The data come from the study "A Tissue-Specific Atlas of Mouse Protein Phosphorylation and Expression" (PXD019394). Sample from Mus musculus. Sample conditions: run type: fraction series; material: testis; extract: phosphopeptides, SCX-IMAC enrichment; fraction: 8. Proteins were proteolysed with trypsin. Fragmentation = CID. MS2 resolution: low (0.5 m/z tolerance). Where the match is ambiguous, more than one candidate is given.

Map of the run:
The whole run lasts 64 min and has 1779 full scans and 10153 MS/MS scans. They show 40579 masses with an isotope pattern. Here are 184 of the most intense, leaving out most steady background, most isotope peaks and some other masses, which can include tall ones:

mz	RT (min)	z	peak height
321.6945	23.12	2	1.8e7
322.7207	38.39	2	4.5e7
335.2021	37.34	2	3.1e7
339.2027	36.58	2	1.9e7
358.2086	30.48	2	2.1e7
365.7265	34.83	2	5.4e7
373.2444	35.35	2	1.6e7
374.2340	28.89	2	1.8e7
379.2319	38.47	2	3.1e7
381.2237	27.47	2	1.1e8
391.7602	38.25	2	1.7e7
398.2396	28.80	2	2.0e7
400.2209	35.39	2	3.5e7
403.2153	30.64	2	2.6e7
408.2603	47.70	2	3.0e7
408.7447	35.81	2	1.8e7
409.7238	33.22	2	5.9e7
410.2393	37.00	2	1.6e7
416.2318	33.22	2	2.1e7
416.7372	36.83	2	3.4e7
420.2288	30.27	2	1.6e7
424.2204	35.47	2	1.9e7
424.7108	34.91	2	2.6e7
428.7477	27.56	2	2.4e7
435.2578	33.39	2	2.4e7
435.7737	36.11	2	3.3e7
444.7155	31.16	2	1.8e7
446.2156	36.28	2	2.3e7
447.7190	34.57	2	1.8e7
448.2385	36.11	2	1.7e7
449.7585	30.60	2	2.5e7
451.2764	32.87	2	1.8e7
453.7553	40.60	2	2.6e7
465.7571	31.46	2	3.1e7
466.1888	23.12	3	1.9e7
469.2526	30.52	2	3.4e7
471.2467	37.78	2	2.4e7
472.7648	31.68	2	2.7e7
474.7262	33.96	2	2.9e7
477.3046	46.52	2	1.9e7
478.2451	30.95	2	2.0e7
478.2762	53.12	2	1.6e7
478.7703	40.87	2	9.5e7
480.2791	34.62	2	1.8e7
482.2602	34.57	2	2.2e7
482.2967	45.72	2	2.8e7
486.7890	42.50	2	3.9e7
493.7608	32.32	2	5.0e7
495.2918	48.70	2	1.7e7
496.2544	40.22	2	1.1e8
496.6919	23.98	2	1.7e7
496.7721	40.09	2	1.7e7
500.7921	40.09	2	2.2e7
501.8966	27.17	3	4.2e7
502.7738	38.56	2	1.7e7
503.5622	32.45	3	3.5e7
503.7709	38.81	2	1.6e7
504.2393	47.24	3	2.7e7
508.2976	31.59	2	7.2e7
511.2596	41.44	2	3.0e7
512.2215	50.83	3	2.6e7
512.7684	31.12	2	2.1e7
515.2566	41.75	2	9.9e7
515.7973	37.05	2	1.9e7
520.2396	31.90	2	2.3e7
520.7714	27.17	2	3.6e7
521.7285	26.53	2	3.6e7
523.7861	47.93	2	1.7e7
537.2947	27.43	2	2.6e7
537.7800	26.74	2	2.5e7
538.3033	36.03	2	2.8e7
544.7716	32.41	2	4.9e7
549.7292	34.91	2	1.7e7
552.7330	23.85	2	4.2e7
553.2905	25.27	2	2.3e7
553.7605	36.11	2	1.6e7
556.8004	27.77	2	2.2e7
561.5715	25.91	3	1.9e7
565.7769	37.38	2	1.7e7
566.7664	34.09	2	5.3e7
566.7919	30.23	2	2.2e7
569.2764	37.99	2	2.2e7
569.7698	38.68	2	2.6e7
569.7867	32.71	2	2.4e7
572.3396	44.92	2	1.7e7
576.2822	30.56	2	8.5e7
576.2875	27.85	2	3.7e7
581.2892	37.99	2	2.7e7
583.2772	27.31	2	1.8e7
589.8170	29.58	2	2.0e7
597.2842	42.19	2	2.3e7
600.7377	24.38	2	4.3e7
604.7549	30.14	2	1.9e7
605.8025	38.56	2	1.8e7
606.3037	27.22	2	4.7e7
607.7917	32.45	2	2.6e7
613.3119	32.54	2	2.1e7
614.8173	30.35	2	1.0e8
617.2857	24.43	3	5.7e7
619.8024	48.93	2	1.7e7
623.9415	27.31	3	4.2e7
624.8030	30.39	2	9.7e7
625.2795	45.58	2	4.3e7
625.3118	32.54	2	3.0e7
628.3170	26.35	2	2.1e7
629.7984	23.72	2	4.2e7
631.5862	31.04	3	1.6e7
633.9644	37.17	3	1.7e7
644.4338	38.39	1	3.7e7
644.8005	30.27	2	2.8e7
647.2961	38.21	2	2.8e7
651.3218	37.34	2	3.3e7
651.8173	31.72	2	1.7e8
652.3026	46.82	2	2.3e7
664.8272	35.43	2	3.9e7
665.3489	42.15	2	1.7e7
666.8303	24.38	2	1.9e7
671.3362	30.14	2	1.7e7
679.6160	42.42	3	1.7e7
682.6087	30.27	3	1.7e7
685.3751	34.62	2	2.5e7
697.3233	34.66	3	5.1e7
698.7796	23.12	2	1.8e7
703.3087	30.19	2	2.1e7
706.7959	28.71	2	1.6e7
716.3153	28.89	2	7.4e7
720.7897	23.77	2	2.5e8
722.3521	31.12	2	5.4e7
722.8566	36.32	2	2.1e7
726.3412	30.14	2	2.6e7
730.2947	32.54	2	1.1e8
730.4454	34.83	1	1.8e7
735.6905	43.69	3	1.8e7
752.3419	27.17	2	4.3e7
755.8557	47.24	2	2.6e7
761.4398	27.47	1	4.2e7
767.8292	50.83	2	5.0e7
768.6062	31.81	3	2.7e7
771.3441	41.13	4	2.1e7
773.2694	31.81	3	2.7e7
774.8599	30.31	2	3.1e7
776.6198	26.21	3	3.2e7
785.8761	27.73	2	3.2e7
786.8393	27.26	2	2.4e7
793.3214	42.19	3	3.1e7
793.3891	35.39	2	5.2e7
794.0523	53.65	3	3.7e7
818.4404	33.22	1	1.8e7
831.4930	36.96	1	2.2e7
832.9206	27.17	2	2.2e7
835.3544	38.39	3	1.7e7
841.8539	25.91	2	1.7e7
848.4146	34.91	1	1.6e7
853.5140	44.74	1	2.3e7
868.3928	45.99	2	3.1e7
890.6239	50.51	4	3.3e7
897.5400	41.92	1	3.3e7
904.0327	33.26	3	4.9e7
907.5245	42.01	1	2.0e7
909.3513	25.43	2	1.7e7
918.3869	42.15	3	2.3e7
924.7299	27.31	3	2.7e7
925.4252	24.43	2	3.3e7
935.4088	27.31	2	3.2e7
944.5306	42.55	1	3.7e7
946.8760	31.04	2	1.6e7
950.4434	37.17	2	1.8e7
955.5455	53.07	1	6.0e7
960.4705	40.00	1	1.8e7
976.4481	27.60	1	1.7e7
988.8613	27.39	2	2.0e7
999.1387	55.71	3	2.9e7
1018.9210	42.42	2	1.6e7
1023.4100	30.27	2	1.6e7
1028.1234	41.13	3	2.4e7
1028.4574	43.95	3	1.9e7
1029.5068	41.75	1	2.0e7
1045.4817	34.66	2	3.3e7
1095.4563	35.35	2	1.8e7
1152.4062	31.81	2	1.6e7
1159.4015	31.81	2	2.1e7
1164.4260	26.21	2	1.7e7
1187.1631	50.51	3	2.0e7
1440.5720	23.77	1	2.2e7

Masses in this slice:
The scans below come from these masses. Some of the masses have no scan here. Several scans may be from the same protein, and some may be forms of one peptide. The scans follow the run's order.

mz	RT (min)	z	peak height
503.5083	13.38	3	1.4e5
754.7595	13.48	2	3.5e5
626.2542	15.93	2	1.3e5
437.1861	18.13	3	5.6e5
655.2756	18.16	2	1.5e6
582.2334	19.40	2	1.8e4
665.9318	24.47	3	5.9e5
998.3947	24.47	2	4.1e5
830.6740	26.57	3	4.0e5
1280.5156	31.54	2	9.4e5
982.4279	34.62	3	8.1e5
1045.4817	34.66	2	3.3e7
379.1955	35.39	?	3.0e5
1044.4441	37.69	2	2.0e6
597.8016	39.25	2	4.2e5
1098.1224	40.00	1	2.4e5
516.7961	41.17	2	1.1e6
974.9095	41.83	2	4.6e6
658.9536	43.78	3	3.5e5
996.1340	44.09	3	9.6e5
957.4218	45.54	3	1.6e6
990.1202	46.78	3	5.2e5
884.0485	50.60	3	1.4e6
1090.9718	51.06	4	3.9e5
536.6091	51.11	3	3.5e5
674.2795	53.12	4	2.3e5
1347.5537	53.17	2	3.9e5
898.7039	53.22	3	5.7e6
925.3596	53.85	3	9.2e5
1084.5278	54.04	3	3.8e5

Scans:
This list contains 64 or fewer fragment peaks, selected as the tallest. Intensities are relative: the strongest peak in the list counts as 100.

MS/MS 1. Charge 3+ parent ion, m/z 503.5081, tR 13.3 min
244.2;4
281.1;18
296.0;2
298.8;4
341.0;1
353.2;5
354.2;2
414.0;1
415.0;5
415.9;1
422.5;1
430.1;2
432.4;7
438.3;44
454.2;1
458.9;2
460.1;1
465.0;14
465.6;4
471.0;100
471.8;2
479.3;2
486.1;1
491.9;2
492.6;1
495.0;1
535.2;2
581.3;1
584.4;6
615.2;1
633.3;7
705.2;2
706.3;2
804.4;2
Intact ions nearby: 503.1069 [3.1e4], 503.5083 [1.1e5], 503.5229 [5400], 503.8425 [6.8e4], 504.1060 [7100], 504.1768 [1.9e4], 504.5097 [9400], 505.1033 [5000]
Best hit: GRSEC(cam)DS(ph)S(ph)PEPK
Match confidence: 0.90
Protein: Serine/arginine repetitive matrix protein 2 (Srrm2, Q8BTI8)
Identified fragments:
471.0  parent-98^3
584.4  b10-98^2
353.2  b6^2
244.2  y2
705.2  b6
804.4  y6

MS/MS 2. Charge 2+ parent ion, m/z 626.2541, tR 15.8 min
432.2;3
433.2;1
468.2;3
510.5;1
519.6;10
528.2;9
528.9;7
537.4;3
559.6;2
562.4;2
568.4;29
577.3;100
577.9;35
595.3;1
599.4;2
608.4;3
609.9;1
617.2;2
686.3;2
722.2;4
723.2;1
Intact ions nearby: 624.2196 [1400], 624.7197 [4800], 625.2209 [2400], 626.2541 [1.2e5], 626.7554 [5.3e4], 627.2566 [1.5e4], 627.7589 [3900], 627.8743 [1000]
Best hit: REIS(ph)SS(ph)PTSK
Match confidence: 0.60
Close rivals: REIS(ph)S(ph)SPTSK, probability 0.15; REISS(ph)S(ph)PTSK, probability 0.10
The site of the modification is ambiguous.
Protein: Serine/arginine repetitive matrix protein 2 (Srrm2, Q8BTI8)
Identified fragments (first sequence):
577.3  parent-98^2
722.2  b6-98
468.2  b4-98
432.2  y4
617.2  parent-18^2
723.2  b6-98 iso1

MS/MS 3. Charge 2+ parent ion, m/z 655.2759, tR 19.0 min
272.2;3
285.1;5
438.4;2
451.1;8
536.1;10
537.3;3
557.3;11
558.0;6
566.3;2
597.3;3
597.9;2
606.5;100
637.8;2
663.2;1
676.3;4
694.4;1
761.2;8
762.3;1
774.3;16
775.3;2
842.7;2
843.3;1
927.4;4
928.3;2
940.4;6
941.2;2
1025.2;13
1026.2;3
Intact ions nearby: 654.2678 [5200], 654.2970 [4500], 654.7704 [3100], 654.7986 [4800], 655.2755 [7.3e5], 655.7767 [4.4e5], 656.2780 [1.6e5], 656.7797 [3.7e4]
Best hit: RQPS(ph)PQPS(ph)PR
Match confidence: 0.99
Protein: Serine/arginine repetitive matrix protein 2 (Srrm2, Q8BTI8)
Identified fragments:
606.5  parent-98^2
774.3  b6
1025.2  y8
536.1  y4
761.2  y6
451.1  b4-98
940.4  b8-98
285.1  b2
927.4  y8-98
676.3  b6-98
1026.2  y8 iso1
272.2  y2
537.3  y4 iso1
438.4  y4-98
775.3  b6 iso1
566.3  y5-98
762.3  y6 iso1
663.2  y6-98

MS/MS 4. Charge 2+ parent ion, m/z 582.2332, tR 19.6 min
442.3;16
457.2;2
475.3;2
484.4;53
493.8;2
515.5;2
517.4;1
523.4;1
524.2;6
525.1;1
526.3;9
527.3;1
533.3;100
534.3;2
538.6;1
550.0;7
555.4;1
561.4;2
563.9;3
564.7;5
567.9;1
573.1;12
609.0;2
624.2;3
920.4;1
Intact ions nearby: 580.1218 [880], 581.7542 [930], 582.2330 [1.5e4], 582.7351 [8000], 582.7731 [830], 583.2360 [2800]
Best hit: SRSGS(ph)S(ph)PGLR
Match confidence: 0.45
Close rivals: SRS(ph)GSS(ph)PGLR, probability 0.35; S(ph)RSGSS(ph)PGLR, probability 0.05
The site of the modification is ambiguous.
Protein: Serine/arginine repetitive matrix protein 2 (Srrm2, Q8BTI8)
Identified fragments (first sequence):
533.3  parent-98^2
442.3  y4
573.1  parent-18^2
624.2  b6-98
457.2  b5-98

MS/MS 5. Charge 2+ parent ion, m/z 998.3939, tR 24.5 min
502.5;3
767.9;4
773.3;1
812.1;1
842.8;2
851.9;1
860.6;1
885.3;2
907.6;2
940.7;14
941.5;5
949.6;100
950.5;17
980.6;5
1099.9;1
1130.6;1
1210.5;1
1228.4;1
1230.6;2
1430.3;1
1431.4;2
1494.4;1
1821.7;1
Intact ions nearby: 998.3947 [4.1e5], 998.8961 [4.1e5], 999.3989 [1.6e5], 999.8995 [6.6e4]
Best hit: IYSSDSDEGS(ph)EEDKAQR
Match confidence: 0.95
Protein: RNA polymerase-associated protein LEO1 (Leo1, Q5XJE5)
Identified fragments:
949.6  parent-98^2
767.9  y14-98^2
502.5  y4
1494.4  b13
1821.7  b16
1130.6  y10-98

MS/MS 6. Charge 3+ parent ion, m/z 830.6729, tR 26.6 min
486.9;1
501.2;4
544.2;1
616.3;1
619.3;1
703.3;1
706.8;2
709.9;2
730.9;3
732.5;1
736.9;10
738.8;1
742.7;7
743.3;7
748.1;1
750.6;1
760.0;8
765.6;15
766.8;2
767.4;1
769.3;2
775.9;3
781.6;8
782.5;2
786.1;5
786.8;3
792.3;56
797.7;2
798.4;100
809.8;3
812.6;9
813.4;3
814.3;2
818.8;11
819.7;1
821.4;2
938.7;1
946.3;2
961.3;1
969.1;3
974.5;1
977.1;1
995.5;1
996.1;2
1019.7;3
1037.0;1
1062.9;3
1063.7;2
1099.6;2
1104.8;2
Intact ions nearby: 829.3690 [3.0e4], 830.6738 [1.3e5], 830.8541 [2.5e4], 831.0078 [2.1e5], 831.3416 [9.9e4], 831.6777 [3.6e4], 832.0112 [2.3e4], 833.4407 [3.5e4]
Best hit: S(ph)PTSTNSSVHTGS(ph)DVEQDPEKK
Match confidence: 0.40
Close rivals: S(ph)PTSTNSSVHT(ph)GSDVEQDPEKK, probability 0.20
The site of the modification is ambiguous.
Protein: Protein kinase C binding protein 1 (Zmynd8, Q80Y82), if the peptide is right
Identified fragments (first sequence):
798.4  parent-98^3
760.0  b14^2
501.2  y4
1062.9  y19^2
1019.7  y18^2
969.1  y17^2
946.3  b18-98^2
1099.6  b20-18^2
706.8  y12^2

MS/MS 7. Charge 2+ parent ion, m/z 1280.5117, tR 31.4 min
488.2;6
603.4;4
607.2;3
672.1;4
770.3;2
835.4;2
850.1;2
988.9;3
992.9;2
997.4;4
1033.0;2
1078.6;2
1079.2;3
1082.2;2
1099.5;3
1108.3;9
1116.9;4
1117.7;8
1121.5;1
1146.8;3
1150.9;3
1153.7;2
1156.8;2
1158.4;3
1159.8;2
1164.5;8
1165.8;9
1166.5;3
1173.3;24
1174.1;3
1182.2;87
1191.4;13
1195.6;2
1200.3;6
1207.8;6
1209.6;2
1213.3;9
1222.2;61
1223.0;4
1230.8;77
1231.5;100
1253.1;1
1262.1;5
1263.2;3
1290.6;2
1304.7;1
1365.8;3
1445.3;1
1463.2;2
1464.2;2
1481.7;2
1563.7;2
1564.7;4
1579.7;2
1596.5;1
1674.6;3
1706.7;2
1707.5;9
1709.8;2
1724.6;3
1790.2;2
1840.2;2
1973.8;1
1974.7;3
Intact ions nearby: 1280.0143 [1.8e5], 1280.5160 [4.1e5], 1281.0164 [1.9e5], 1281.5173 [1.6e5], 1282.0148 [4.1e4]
Best hit: VEPAWHDQDETSS(ph)VKS(ph)DGAGGAR as its M+1 isotope
Match confidence: 0.75
Close rivals: VEPAWHDQDETS(ph)SVKS(ph)DGAGGAR as its M+1 isotope, probability 0.20; VEPAWHDQDET(ph)SSVKS(ph)DGAGGAR as its M+1 isotope, probability 0.05
The site of the modification is ambiguous.
Protein: La-related protein 1 (Larp1, Q6ZQ58)
Identified fragments (first sequence):
1231.5  parent-98^2
1165.8  y21^2
1108.3  b21-98^2 or y20-18^2
1707.5  y16-17
1164.5  y11
1117.7  y20^2
488.2  y6
1116.9  y21-98^2
672.1  y8-98
603.4  y7
997.4  y10
988.9  y18^2
1724.6  y16
1078.6  b9
1033.0  y19-98^2
1481.7  y14
1563.7  b14-98
835.4  b7
1153.7  y12-98
770.3  y8
1290.6  b11-18
1973.8  b17-98

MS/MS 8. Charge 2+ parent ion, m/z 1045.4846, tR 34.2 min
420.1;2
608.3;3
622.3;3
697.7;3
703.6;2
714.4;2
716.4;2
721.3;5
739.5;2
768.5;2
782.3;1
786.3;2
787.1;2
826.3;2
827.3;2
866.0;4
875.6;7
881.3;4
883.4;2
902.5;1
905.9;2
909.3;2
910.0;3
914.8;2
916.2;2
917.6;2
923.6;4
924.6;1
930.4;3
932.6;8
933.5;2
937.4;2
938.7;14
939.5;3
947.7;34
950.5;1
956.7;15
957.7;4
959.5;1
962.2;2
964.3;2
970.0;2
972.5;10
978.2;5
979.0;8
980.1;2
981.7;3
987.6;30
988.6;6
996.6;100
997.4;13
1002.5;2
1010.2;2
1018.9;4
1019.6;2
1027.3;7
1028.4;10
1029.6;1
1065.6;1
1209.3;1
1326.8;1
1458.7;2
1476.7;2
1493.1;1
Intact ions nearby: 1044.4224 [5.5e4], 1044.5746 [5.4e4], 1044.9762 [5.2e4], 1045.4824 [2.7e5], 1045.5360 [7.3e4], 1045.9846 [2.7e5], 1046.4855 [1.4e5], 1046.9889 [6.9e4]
Best hit: SSS(ph)PVTELTARS(ph)PVKQDK
Match confidence: 0.35
Close rivals: S(ph)SSPVTELTARS(ph)PVKQDK, probability 0.15; SSS(ph)PVTELT(ph)ARSPVKQDK, probability 0.15; S(ph)SSPVTELT(ph)ARSPVKQDK, probability 0.10
The site of the modification is ambiguous.
Protein: Serine/arginine repetitive matrix protein 2 (Srrm2, Q8BTI8), if the peptide is right
Identified fragments (first sequence):
996.6  parent-98^2
972.5  b17^2
923.6  b17-98^2
1019.6  y8-18

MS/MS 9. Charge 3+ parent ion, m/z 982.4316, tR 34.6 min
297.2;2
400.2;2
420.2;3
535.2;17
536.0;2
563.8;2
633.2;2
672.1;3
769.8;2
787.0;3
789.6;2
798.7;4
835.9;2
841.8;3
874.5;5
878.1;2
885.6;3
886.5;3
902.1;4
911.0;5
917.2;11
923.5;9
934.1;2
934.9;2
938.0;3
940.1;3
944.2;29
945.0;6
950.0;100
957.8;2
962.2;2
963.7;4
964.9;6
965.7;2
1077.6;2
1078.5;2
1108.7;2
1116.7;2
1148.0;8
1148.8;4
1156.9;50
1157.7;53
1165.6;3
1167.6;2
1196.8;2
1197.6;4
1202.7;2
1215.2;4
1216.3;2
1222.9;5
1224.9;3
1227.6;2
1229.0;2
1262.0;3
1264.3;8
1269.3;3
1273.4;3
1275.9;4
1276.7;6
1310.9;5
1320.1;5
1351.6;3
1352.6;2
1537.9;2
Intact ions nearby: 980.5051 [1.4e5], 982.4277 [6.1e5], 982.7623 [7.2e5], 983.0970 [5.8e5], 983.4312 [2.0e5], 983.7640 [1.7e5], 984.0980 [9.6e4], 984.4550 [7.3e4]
Best hit: VKS(ph)GT(ph)PPRPGSVTNMQADEC(cam)TATPQR
Match confidence: 0.85
Close rivals: VKS(ph)GTPPRPGS(ph)VTNMQADEC(cam)TATPQR, probability 0.10
The site of the modification is ambiguous.
Protein: Serine/arginine repetitive matrix protein 2 (Srrm2, Q8BTI8)
Identified fragments (first sequence):
950.0  parent-98^3
1156.9  y21^2
535.2  b5-98
917.2  y25-98^3
1148.0  y21-18^2
1276.7  y11
1310.9  y24-98^2
885.6  b8-98
769.8  b14^2
297.2  b3-98
633.2  b5
1108.7  y20^2
1077.6  y9

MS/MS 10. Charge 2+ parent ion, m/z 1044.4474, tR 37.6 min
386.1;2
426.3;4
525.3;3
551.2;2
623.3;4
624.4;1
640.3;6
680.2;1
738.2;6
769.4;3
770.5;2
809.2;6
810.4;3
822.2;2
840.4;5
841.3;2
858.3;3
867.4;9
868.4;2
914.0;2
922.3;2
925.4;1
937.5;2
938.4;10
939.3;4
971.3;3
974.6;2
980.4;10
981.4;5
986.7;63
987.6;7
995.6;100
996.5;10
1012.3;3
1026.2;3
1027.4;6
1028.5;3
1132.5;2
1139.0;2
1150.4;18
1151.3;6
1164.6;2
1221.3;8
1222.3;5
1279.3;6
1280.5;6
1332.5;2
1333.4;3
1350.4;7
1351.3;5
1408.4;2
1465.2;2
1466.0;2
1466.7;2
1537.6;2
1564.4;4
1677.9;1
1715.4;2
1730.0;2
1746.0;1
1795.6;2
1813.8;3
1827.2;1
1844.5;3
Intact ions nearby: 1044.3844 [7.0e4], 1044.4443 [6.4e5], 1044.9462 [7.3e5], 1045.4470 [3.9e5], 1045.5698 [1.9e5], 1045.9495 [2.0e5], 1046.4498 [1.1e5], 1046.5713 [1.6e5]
Best hit: RSS(ph)LVDEAPEDEEFEQK
Match confidence: 0.50
Close rivals: RS(ph)SLVDEAPEDEEFEQK, probability 0.45
The site of the modification is ambiguous.
Protein: Pericentriolar material 1 protein (Pcm1, Q9R0L6)
Identified fragments (first sequence):
995.6  parent-98^2
1150.4  y9
938.4  b8
867.4  b7
1221.3  y10
1350.4  y11
738.2  b6
1151.3  y9 iso1
640.3  b6-98
1279.3  b11
1280.5  b11 iso1
809.2  y6
1351.3  y11 iso1
1222.3  y10 iso1
840.4  b8-98
426.3  b4-98
1564.4  y13
623.3  b5
939.3  b8 iso1
810.4  y6 iso1
858.3  b15-98^2
971.3  b16^2
1844.5  y15
1333.4  y11-17
525.3  b5-98
386.1  y3-18
1332.5  y11-18
1408.4  b12
868.4  b7 iso1
551.2  y4
1795.6  b15-18
841.3  b8-98 iso1
680.2  y5
624.4  b5 iso1

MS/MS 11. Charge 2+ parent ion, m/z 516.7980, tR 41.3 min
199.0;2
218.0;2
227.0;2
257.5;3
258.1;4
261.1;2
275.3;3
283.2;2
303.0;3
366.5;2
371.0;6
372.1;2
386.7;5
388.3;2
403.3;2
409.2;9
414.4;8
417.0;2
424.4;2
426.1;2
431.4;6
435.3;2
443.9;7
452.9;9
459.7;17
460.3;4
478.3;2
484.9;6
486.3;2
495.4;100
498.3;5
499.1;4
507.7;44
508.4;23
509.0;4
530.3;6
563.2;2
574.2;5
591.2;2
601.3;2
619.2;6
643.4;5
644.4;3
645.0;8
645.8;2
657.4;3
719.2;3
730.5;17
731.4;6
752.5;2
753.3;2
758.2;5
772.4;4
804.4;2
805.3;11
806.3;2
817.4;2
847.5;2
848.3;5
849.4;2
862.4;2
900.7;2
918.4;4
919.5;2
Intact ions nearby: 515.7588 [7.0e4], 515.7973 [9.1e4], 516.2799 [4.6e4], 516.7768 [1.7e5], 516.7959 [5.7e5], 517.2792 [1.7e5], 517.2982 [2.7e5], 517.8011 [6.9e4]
Best hit: (carb)-AGMSLAALKK
Match confidence: 0.85
Protein: Histone H1t (H1-6, Q07133)
Identified fragments:
507.7  parent-18^2
459.7  y9^2
730.5  y7
530.3  y5
731.4  y7 iso1
643.4  y6
574.2  b6
258.1  y2-17
303.0  b3
275.3  y2
388.3  y3

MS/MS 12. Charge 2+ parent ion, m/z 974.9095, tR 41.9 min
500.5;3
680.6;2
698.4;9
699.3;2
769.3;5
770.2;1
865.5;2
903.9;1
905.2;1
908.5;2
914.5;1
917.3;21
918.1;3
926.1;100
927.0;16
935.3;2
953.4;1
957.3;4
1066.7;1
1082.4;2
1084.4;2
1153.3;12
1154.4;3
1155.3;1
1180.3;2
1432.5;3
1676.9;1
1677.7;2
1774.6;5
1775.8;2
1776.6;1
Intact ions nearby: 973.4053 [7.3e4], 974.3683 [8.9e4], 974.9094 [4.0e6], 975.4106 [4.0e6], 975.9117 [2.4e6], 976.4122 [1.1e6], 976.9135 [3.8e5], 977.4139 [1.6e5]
Best hit: MSC(cam)FSRPSMS(ph)PTPLDR
Match confidence: 0.85
Protein: Serine/arginine repetitive matrix protein 2 (Srrm2, Q8BTI8)
Identified fragments:
926.1  parent-98^2
1153.3  b10-98
698.4  y6
769.3  b6
1774.6  b15
1154.4  b10-98 iso1
1432.5  b12-17
500.5  y4
935.3  b8-18
1180.3  y10
1082.4  y10-98
1775.8  b15 iso1
865.5  y7
699.3  y6 iso1
1084.4  b9
953.4  b8
770.2  b6 iso1

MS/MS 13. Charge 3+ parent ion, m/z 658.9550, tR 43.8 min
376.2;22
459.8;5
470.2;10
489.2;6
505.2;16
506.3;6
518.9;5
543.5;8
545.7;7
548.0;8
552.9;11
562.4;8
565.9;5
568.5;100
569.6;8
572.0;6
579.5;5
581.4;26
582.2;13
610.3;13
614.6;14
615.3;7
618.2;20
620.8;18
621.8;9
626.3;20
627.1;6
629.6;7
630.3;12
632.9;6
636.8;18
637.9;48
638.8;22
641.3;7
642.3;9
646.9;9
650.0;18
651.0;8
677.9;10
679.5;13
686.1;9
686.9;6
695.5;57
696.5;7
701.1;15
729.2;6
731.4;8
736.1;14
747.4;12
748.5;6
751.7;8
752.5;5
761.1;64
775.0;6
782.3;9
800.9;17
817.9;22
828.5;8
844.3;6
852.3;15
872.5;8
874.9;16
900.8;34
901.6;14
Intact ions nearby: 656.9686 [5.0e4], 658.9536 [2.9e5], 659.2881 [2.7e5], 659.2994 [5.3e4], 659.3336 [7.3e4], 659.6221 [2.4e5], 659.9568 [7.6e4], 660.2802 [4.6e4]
Best hit: SSS(ph)LMDIREEELEGGSR
Match confidence: 0.65
Close rivals: S(ph)SSLMDIREEELEGGSR, probability 0.15; SS(ph)SLMDIREEELEGGSR, probability 0.15
The site of the modification is ambiguous.
Protein: Alsin (Als2, Q920R0)
Identified fragments (first sequence):
761.1  y13^2
695.5  y12^2
637.9  y11^2
900.8  y15^2 or b16^2
581.4  y10^2
376.2  y4
626.3  parent-98^3
618.2  y6
505.2  y5
701.1  b6
679.5  b11^2
630.3  b11-98^2 or y16^3
747.4  y7
729.2  y7-18
506.3  y5 iso1
748.5  y7 iso1
565.9  b10-98^2

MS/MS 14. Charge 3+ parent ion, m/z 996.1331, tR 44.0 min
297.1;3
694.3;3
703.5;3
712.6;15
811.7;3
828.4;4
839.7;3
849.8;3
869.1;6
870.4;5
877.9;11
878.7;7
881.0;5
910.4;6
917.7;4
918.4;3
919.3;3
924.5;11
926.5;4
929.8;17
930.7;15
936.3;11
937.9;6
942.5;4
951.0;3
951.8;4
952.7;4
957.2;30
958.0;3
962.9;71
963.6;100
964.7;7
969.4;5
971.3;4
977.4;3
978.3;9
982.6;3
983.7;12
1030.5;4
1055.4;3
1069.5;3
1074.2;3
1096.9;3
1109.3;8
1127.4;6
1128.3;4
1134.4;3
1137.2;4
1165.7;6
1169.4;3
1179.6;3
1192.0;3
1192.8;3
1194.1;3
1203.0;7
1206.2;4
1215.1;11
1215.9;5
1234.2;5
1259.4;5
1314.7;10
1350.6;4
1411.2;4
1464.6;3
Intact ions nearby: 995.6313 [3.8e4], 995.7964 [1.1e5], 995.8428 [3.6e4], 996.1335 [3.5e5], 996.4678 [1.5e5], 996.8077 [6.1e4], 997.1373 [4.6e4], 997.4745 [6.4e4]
Best hit: TGQAGS(ph)LSGSPKPFS(ph)PQAPTPIMTKPDK as its M+1 isotope
Match confidence: 0.25
Close rivals: TGQAGSLS(ph)GSPKPFS(ph)PQAPTPIMTKPDK as its M+1 isotope, probability 0.25; TGQAGSLSGS(ph)PKPFS(ph)PQAPTPIMTKPDK as its M+1 isotope, probability 0.15; TGQAGS(ph)LSGS(ph)PKPFSPQAPTPIMTKPDK as its M+1 isotope, probability 0.05
The site of the modification is ambiguous.
Protein: Protein kinase C binding protein 1 (Zmynd8, Q80Y82), if the peptide is right
Identified fragments (first sequence):
963.6  parent-98^3
712.6  y13^2
978.3  b19^2
869.1  y16-98^2
881.0  b18-98^2
828.4  b10-98
926.5  b10
1074.2  y19^2
1464.6  b15-98

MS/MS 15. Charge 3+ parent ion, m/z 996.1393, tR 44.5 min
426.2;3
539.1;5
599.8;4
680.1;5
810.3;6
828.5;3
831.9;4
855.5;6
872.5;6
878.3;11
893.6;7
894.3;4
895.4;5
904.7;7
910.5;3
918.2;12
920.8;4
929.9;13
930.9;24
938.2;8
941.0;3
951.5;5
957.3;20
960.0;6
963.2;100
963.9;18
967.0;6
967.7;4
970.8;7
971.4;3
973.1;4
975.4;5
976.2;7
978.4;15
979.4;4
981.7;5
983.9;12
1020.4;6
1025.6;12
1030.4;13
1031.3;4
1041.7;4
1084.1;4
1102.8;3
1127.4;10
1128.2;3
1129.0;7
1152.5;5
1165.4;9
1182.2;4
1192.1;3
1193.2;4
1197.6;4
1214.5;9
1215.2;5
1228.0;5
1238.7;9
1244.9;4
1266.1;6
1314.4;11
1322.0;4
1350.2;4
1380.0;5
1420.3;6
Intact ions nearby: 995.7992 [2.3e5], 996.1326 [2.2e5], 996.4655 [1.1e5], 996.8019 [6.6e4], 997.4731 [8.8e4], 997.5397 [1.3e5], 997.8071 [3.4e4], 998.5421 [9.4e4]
Best hit: TGQAGSLSGS(ph)PKPFS(ph)PQAPTPIMTKPDK as its M+1 isotope
Match confidence: 0.25
Close rivals: TGQAGS(ph)LSGSPKPFS(ph)PQAPTPIMTKPDK as its M+1 isotope, probability 0.25; TGQAGSLS(ph)GSPKPFS(ph)PQAPTPIMTKPDK as its M+1 isotope, probability 0.15
The site of the modification is ambiguous.
Protein: Protein kinase C binding protein 1 (Zmynd8, Q80Y82), if the peptide is right
Identified fragments (first sequence):
963.2  parent-98^3
978.4  b19^2
929.9  b18^2 or b19-98^2
1030.4  y9 or y18^2
918.2  y16^2
1314.4  y24^2 or b25^2
1127.4  y10
1350.2  y25^2
1128.2  y10 iso1

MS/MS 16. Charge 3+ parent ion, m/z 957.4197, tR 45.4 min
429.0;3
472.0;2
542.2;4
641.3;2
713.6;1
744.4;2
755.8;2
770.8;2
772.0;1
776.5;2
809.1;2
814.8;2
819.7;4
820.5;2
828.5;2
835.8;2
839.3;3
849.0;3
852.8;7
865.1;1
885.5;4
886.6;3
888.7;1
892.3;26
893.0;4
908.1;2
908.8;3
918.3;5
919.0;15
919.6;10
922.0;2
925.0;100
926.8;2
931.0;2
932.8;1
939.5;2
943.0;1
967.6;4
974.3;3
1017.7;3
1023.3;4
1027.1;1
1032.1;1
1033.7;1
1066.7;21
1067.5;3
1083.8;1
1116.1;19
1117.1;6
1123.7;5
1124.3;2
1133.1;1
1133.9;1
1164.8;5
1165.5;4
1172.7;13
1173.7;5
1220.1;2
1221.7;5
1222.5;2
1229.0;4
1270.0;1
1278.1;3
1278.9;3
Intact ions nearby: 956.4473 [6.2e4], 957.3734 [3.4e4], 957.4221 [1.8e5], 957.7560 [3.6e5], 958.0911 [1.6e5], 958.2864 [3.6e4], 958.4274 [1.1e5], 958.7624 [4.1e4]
Best hit: DTVIIVS(ph)EPS(ph)EDEESHDLPSVTRR
Match confidence: 0.95
Protein: SWI/SNF-related matrix-associated actin-dependent regulator of chromatin subfamily A containing DEAD/H box 1 (Smarcad1, Q04692)
Identified fragments:
925.0  parent-98^3
1066.7  y18-98^2
919.0  y15^2
1172.7  y20-98^2
1229.0  y21-98^2
967.6  y16^2
542.2  b5
1278.1  y21^2
770.8  y13^2
641.3  b6

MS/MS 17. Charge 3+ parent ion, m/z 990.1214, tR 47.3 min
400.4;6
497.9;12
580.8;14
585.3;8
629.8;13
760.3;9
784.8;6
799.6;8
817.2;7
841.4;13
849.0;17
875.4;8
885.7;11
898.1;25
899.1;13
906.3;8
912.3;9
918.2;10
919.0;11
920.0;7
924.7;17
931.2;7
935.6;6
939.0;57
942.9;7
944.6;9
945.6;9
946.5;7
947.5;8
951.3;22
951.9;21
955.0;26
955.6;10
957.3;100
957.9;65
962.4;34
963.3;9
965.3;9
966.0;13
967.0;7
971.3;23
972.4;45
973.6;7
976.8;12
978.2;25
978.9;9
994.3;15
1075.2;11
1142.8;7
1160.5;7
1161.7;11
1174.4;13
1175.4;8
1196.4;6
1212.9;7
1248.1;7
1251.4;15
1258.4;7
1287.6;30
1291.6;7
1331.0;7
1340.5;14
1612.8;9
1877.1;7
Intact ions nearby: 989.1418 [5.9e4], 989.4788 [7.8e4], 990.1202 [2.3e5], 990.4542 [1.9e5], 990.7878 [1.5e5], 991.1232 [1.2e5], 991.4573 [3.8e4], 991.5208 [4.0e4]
Best hit: S(ph)EPDRGRLTPS(ph)PDIIVLSDNEASSPR
Match confidence: 0.50
Close rivals: SEPDRGRLT(ph)PS(ph)PDIIVLSDNEASSPR, probability 0.35
The site of the modification is ambiguous.
Protein: Transcriptional repressor p66-beta (Gatad2b, Q8VHR5)
Identified fragments (first sequence):
957.3  parent-98^3
939.0  y17^2
962.4  y9
1287.6  y12
955.0  b17-98^2
898.1  b15^2
849.0  b15-98^2
994.3  b9-98
1340.5  b24-18^2 or b24-17^2
841.4  b14^2 or y16-98^2
1174.4  y11
629.8  b11-98^2
497.9  b9-98^2
1075.2  y20-98^2 or y10
963.3  y9 iso1
1612.8  y15
760.3  y7
947.5  b16^2
1175.4  y11 iso1
875.4  y8
1212.9  b22-98^2
1258.4  b11-98
784.8  b13^2

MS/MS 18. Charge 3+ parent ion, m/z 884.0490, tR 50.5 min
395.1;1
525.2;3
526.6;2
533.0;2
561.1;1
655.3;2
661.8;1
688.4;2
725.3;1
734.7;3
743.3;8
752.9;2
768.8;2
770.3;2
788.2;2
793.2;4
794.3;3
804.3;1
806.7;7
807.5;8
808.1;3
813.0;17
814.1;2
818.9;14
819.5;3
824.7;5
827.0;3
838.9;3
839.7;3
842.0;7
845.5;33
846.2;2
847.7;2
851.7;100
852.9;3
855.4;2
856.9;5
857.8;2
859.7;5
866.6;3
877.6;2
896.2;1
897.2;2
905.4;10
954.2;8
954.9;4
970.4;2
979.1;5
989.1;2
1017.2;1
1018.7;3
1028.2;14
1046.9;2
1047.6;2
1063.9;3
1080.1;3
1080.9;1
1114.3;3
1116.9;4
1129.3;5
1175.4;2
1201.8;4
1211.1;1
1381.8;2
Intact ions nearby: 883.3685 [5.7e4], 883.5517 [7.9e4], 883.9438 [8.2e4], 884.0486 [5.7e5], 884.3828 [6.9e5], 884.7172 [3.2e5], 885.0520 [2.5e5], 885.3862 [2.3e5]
Best hit: TEYMAFPKPFES(ph)SSS(ph)LGAEKQR
Match confidence: 0.15
Close rivals: TEYMAFPKPFESSS(ph)S(ph)LGAEKQR, probability 0.15; TEYMAFPKPFES(ph)SS(ph)SLGAEKQR, probability 0.15; TEYMAFPKPFESS(ph)S(ph)SLGAEKQR, probability 0.15
The site of the modification is ambiguous.
Protein: Pericentriolar material 1 protein (Pcm1, Q9R0L6), if the peptide is right
Identified fragments (first sequence):
851.7  parent-98^3
1028.2  y17^2
905.4  y16-98^2
743.3  b6
807.5  y20^3
979.1  y17-98^2
1129.3  y19^2
856.9  y15-98^2
1080.1  y19-98^2
525.2  b4
1047.6  b9-18
688.4  y6

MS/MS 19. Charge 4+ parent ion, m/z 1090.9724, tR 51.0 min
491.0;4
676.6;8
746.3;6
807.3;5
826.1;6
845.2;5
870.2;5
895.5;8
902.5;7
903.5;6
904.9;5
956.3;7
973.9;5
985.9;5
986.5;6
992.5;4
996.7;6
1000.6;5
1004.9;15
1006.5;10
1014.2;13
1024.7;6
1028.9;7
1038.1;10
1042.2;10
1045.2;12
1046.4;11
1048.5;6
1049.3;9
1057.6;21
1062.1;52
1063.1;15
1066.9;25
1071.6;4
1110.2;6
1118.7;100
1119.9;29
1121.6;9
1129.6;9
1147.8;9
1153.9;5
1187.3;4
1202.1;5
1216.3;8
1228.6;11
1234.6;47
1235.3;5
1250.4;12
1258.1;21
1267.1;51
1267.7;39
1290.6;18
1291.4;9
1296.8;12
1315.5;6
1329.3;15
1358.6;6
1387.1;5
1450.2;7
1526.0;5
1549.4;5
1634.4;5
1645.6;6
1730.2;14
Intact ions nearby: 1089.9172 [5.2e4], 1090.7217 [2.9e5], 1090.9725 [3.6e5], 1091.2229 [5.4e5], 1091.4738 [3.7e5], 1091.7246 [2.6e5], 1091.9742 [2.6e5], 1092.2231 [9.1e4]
Best hit: SNSSDAPGEES(ph)SS(ph)ETEKEIPVEQKEGAFSNFPISEETVK as its M+1 isotope
Match confidence: 0.10
Close rivals: SNSSDAPGEES(ph)S(ph)SETEKEIPVEQKEGAFSNFPISEETVK as its M+1 isotope, probability 0.10; SNSSDAPGEESS(ph)S(ph)ETEKEIPVEQKEGAFSNFPISEETVK as its M+1 isotope, probability 0.05; SNSSDAPGEES(ph)SSET(ph)EKEIPVEQKEGAFSNFPISEETVK as its M+1 isotope, probability 0.05
The site of the modification is ambiguous.
Protein: Nucleolar RNA helicase 2 (Ddx21, Q9JIK5), if the peptide is right
Identified fragments (first sequence):
1118.7  y20^2
1267.1  y33^3
1234.6  y32^3 or y33-98^3
1258.1  y34-98^3
1290.6  y34^3
1329.3  y35^3
1004.9  b28-98^3
1730.2  b31^2
1014.2  b19-98^2
1250.4  y11
1045.2  y27^3
1006.5  b18^2
1129.6  y29^3
1049.3  y9
902.5  y8
746.3  y20^3
845.2  b9
1387.1  y37^3
1526.0  y14

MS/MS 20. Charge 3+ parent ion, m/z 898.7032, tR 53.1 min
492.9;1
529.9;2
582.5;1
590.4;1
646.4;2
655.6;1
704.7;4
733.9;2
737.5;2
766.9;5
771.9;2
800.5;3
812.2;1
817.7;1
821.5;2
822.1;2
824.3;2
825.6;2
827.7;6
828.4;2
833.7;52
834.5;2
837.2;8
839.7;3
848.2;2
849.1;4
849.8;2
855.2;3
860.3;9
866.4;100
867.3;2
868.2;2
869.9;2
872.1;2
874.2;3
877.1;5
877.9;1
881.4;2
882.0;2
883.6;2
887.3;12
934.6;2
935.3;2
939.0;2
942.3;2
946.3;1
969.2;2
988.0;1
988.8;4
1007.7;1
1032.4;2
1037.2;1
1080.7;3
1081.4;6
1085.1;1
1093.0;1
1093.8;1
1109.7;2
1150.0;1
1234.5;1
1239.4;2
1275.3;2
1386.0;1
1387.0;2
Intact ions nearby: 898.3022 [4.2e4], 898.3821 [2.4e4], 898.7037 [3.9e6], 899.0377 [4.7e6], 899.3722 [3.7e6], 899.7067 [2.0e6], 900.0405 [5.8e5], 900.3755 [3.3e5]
Best hit: GQLHGS(ph)S(ph)DESEVENEAKDIFSQK
Match confidence: 0.90
Close rivals: GQLHGS(ph)SDES(ph)EVENEAKDIFSQK, probability 0.05
The site of the modification is ambiguous.
Protein: U3 small nucleolar RNA-associated protein 18 homolog (Utp18, Q5SSI6)
Identified fragments (first sequence):
866.4  parent-98^3
837.2  y21^3
877.1  y15^2
704.7  y12^2
737.5  y6
969.2  y17-98^2

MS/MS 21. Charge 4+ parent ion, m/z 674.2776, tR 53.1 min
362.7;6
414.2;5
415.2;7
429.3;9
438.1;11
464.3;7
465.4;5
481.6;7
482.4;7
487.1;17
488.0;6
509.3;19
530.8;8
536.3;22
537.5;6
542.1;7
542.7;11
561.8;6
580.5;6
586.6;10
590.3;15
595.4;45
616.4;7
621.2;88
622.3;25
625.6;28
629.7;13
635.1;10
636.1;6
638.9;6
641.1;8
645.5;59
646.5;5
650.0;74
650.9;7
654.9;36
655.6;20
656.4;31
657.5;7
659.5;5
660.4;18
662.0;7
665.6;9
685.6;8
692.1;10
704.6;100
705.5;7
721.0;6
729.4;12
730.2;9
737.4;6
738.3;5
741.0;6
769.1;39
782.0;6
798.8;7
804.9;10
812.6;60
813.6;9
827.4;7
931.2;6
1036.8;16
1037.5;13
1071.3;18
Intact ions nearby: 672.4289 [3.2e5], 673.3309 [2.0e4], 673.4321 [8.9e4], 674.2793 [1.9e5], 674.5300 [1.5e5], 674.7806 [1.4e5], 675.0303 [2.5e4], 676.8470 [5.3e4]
Best hit: GQLHGS(ph)S(ph)DESEVENEAKDIFSQK
Match confidence: 0.98
Protein: U3 small nucleolar RNA-associated protein 18 homolog (Utp18, Q5SSI6)
Identified fragments:
704.6  y12^2
650.0  parent-98^4
812.6  y14^2
595.4  b11-98^2
769.1  y13^2
654.9  y11^2
509.3  y4
660.4  b6
1071.3  b9
487.1  b9-98^2
1036.8  b18^2
590.3  y10^2
729.4  b19^3 or b7-98
530.8  b10-98^2
827.4  b7
737.4  y6
414.2  b7^2

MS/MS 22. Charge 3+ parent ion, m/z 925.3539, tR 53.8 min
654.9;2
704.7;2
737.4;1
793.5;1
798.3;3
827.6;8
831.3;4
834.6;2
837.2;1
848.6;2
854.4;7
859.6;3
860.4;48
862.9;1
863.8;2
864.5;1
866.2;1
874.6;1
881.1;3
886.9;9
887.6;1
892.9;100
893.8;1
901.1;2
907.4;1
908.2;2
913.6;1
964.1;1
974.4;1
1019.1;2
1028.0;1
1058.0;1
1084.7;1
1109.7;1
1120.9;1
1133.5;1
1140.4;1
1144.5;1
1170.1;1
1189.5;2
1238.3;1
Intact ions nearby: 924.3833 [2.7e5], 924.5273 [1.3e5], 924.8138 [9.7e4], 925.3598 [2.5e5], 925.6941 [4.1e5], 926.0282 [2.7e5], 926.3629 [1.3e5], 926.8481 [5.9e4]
Best hit: GQLHGS(ph)S(ph)DES(ph)EVENEAKDIFSQK
Match confidence: 0.90
Protein: U3 small nucleolar RNA-associated protein 18 homolog (Utp18, Q5SSI6)
Identified fragments:
892.9  parent-98^3
827.6  b7
831.3  y21-98^3
798.3  b13^2
848.6  y7-17
704.7  y12^2

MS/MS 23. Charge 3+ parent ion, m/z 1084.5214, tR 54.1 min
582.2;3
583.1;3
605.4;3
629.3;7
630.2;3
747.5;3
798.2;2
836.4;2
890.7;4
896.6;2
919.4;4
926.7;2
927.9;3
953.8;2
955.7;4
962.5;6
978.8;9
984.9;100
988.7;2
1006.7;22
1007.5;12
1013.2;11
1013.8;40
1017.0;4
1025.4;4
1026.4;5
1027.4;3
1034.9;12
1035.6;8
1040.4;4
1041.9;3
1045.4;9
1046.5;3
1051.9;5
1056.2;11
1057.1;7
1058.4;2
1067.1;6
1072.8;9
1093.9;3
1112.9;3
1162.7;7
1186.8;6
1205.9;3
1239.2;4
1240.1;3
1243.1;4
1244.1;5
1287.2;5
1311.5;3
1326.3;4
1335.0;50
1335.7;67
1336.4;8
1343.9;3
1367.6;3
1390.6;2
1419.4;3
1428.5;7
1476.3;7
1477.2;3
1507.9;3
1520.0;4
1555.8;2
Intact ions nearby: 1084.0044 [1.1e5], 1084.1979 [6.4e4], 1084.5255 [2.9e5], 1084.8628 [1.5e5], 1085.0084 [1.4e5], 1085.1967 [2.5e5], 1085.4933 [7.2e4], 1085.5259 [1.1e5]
Best hit: DPSPGQPSNFIVPFQEQ(deam)AWQRPDGQPATR
Match confidence: 0.25
Close rivals: DPSPGQPSNFIVPFQ(deam)EQAWQRPDGQPATR, probability 0.25; DPSPGQPSNFIVPFQEQAWQ(deam)RPDGQPATR, probability 0.15; DPSPGQPSNFIVPFQEQAWQRPDGQ(deam)PATR, probability 0.15
The site of the modification is ambiguous.
Protein: Basement membrane-specific heparan sulfate proteoglycan core protein (Hspg2, Q05793)
Identified fragments (first sequence):
984.9  y26^3
1335.7  y23^2
1013.8  y27^3
1006.7  y17^2
978.8  y26-18^3
629.3  y6
1186.8  y20^2
1287.2  y22^2
630.2  y6 iso1
582.2  b6

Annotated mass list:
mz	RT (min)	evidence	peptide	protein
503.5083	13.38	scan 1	GRSEC(cam)DS(ph)S(ph)PEPK	Srrm2
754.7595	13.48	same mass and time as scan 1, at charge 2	GRSEC(cam)DS(ph)S(ph)PEPK	Srrm2
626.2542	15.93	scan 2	REIS(ph)SS(ph)PTSK (site uncertain)	Srrm2
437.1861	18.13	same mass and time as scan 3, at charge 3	RQPS(ph)PQPS(ph)PR	Srrm2
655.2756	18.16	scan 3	RQPS(ph)PQPS(ph)PR	Srrm2
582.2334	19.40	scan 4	SRSGS(ph)S(ph)PGLR (site uncertain)	Srrm2
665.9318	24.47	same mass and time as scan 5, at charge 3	IYSSDSDEGS(ph)EEDKAQR	Leo1
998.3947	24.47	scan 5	IYSSDSDEGS(ph)EEDKAQR	Leo1
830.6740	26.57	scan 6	S(ph)PTSTNSSVHTGS(ph)DVEQDPEKK (only a guess)	Zmynd8, if the peptide is right
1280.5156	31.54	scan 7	VEPAWHDQDETSS(ph)VKS(ph)DGAGGAR as its M+1 isotope (site uncertain)	Larp1
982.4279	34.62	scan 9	VKS(ph)GT(ph)PPRPGSVTNMQADEC(cam)TATPQR (site uncertain)	Srrm2
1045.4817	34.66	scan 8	SSS(ph)PVTELTARS(ph)PVKQDK (only a guess)	Srrm2, if the peptide is right
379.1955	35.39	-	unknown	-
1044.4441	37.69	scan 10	RSS(ph)LVDEAPEDEEFEQK (site uncertain)	Pcm1
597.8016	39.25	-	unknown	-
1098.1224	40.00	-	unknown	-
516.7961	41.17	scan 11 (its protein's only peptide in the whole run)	(carb)-AGMSLAALKK	H1-6 (rests on one peptide)
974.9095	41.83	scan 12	MSC(cam)FSRPSMS(ph)PTPLDR	Srrm2
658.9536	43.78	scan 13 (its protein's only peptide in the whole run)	SSS(ph)LMDIREEELEGGSR (site uncertain)	Als2 (rests on one peptide)
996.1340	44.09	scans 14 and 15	TGQAGS(ph)LSGSPKPFS(ph)PQAPTPIMTKPDK as its M+1 isotope (only a guess)	Zmynd8, if the peptide is right
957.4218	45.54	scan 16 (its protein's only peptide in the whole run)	DTVIIVS(ph)EPS(ph)EDEESHDLPSVTRR	Smarcad1 (rests on one peptide)
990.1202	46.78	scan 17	S(ph)EPDRGRLTPS(ph)PDIIVLSDNEASSPR (site uncertain)	Gatad2b
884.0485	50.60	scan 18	TEYMAFPKPFES(ph)SSS(ph)LGAEKQR (only a guess)	Pcm1, if the peptide is right
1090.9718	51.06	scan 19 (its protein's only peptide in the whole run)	SNSSDAPGEES(ph)SS(ph)ETEKEIPVEQKEGAFSNFPISEETVK as its M+1 isotope (only a guess)	Ddx21, if the peptide is right (rests on one peptide)
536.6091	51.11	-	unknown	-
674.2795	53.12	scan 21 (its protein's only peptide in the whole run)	GQLHGS(ph)S(ph)DESEVENEAKDIFSQK	Utp18 (rests on one peptide)
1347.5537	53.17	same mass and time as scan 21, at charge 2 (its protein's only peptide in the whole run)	GQLHGS(ph)S(ph)DESEVENEAKDIFSQK	Utp18 (rests on one peptide)
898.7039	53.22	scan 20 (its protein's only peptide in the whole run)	GQLHGS(ph)S(ph)DESEVENEAKDIFSQK (site uncertain)	Utp18 (rests on one peptide)
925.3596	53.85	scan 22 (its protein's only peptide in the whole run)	GQLHGS(ph)S(ph)DES(ph)EVENEAKDIFSQK	Utp18 (rests on one peptide)
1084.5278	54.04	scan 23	DPSPGQPSNFIVPFQEQ(deam)AWQRPDGQPATR (site uncertain)	Hspg2

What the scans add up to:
- Scans 1, 2, 3, 4, 9 and 12: 6 peptides of Serine/arginine repetitive matrix protein 2 (Srrm2, Q8BTI8). These scans cover residues 449-458, 819-844, 1395-1404, 1432-1443, 2066-2081 and 2653-2662 of its 2703 residues. Scan 8 may belong here too.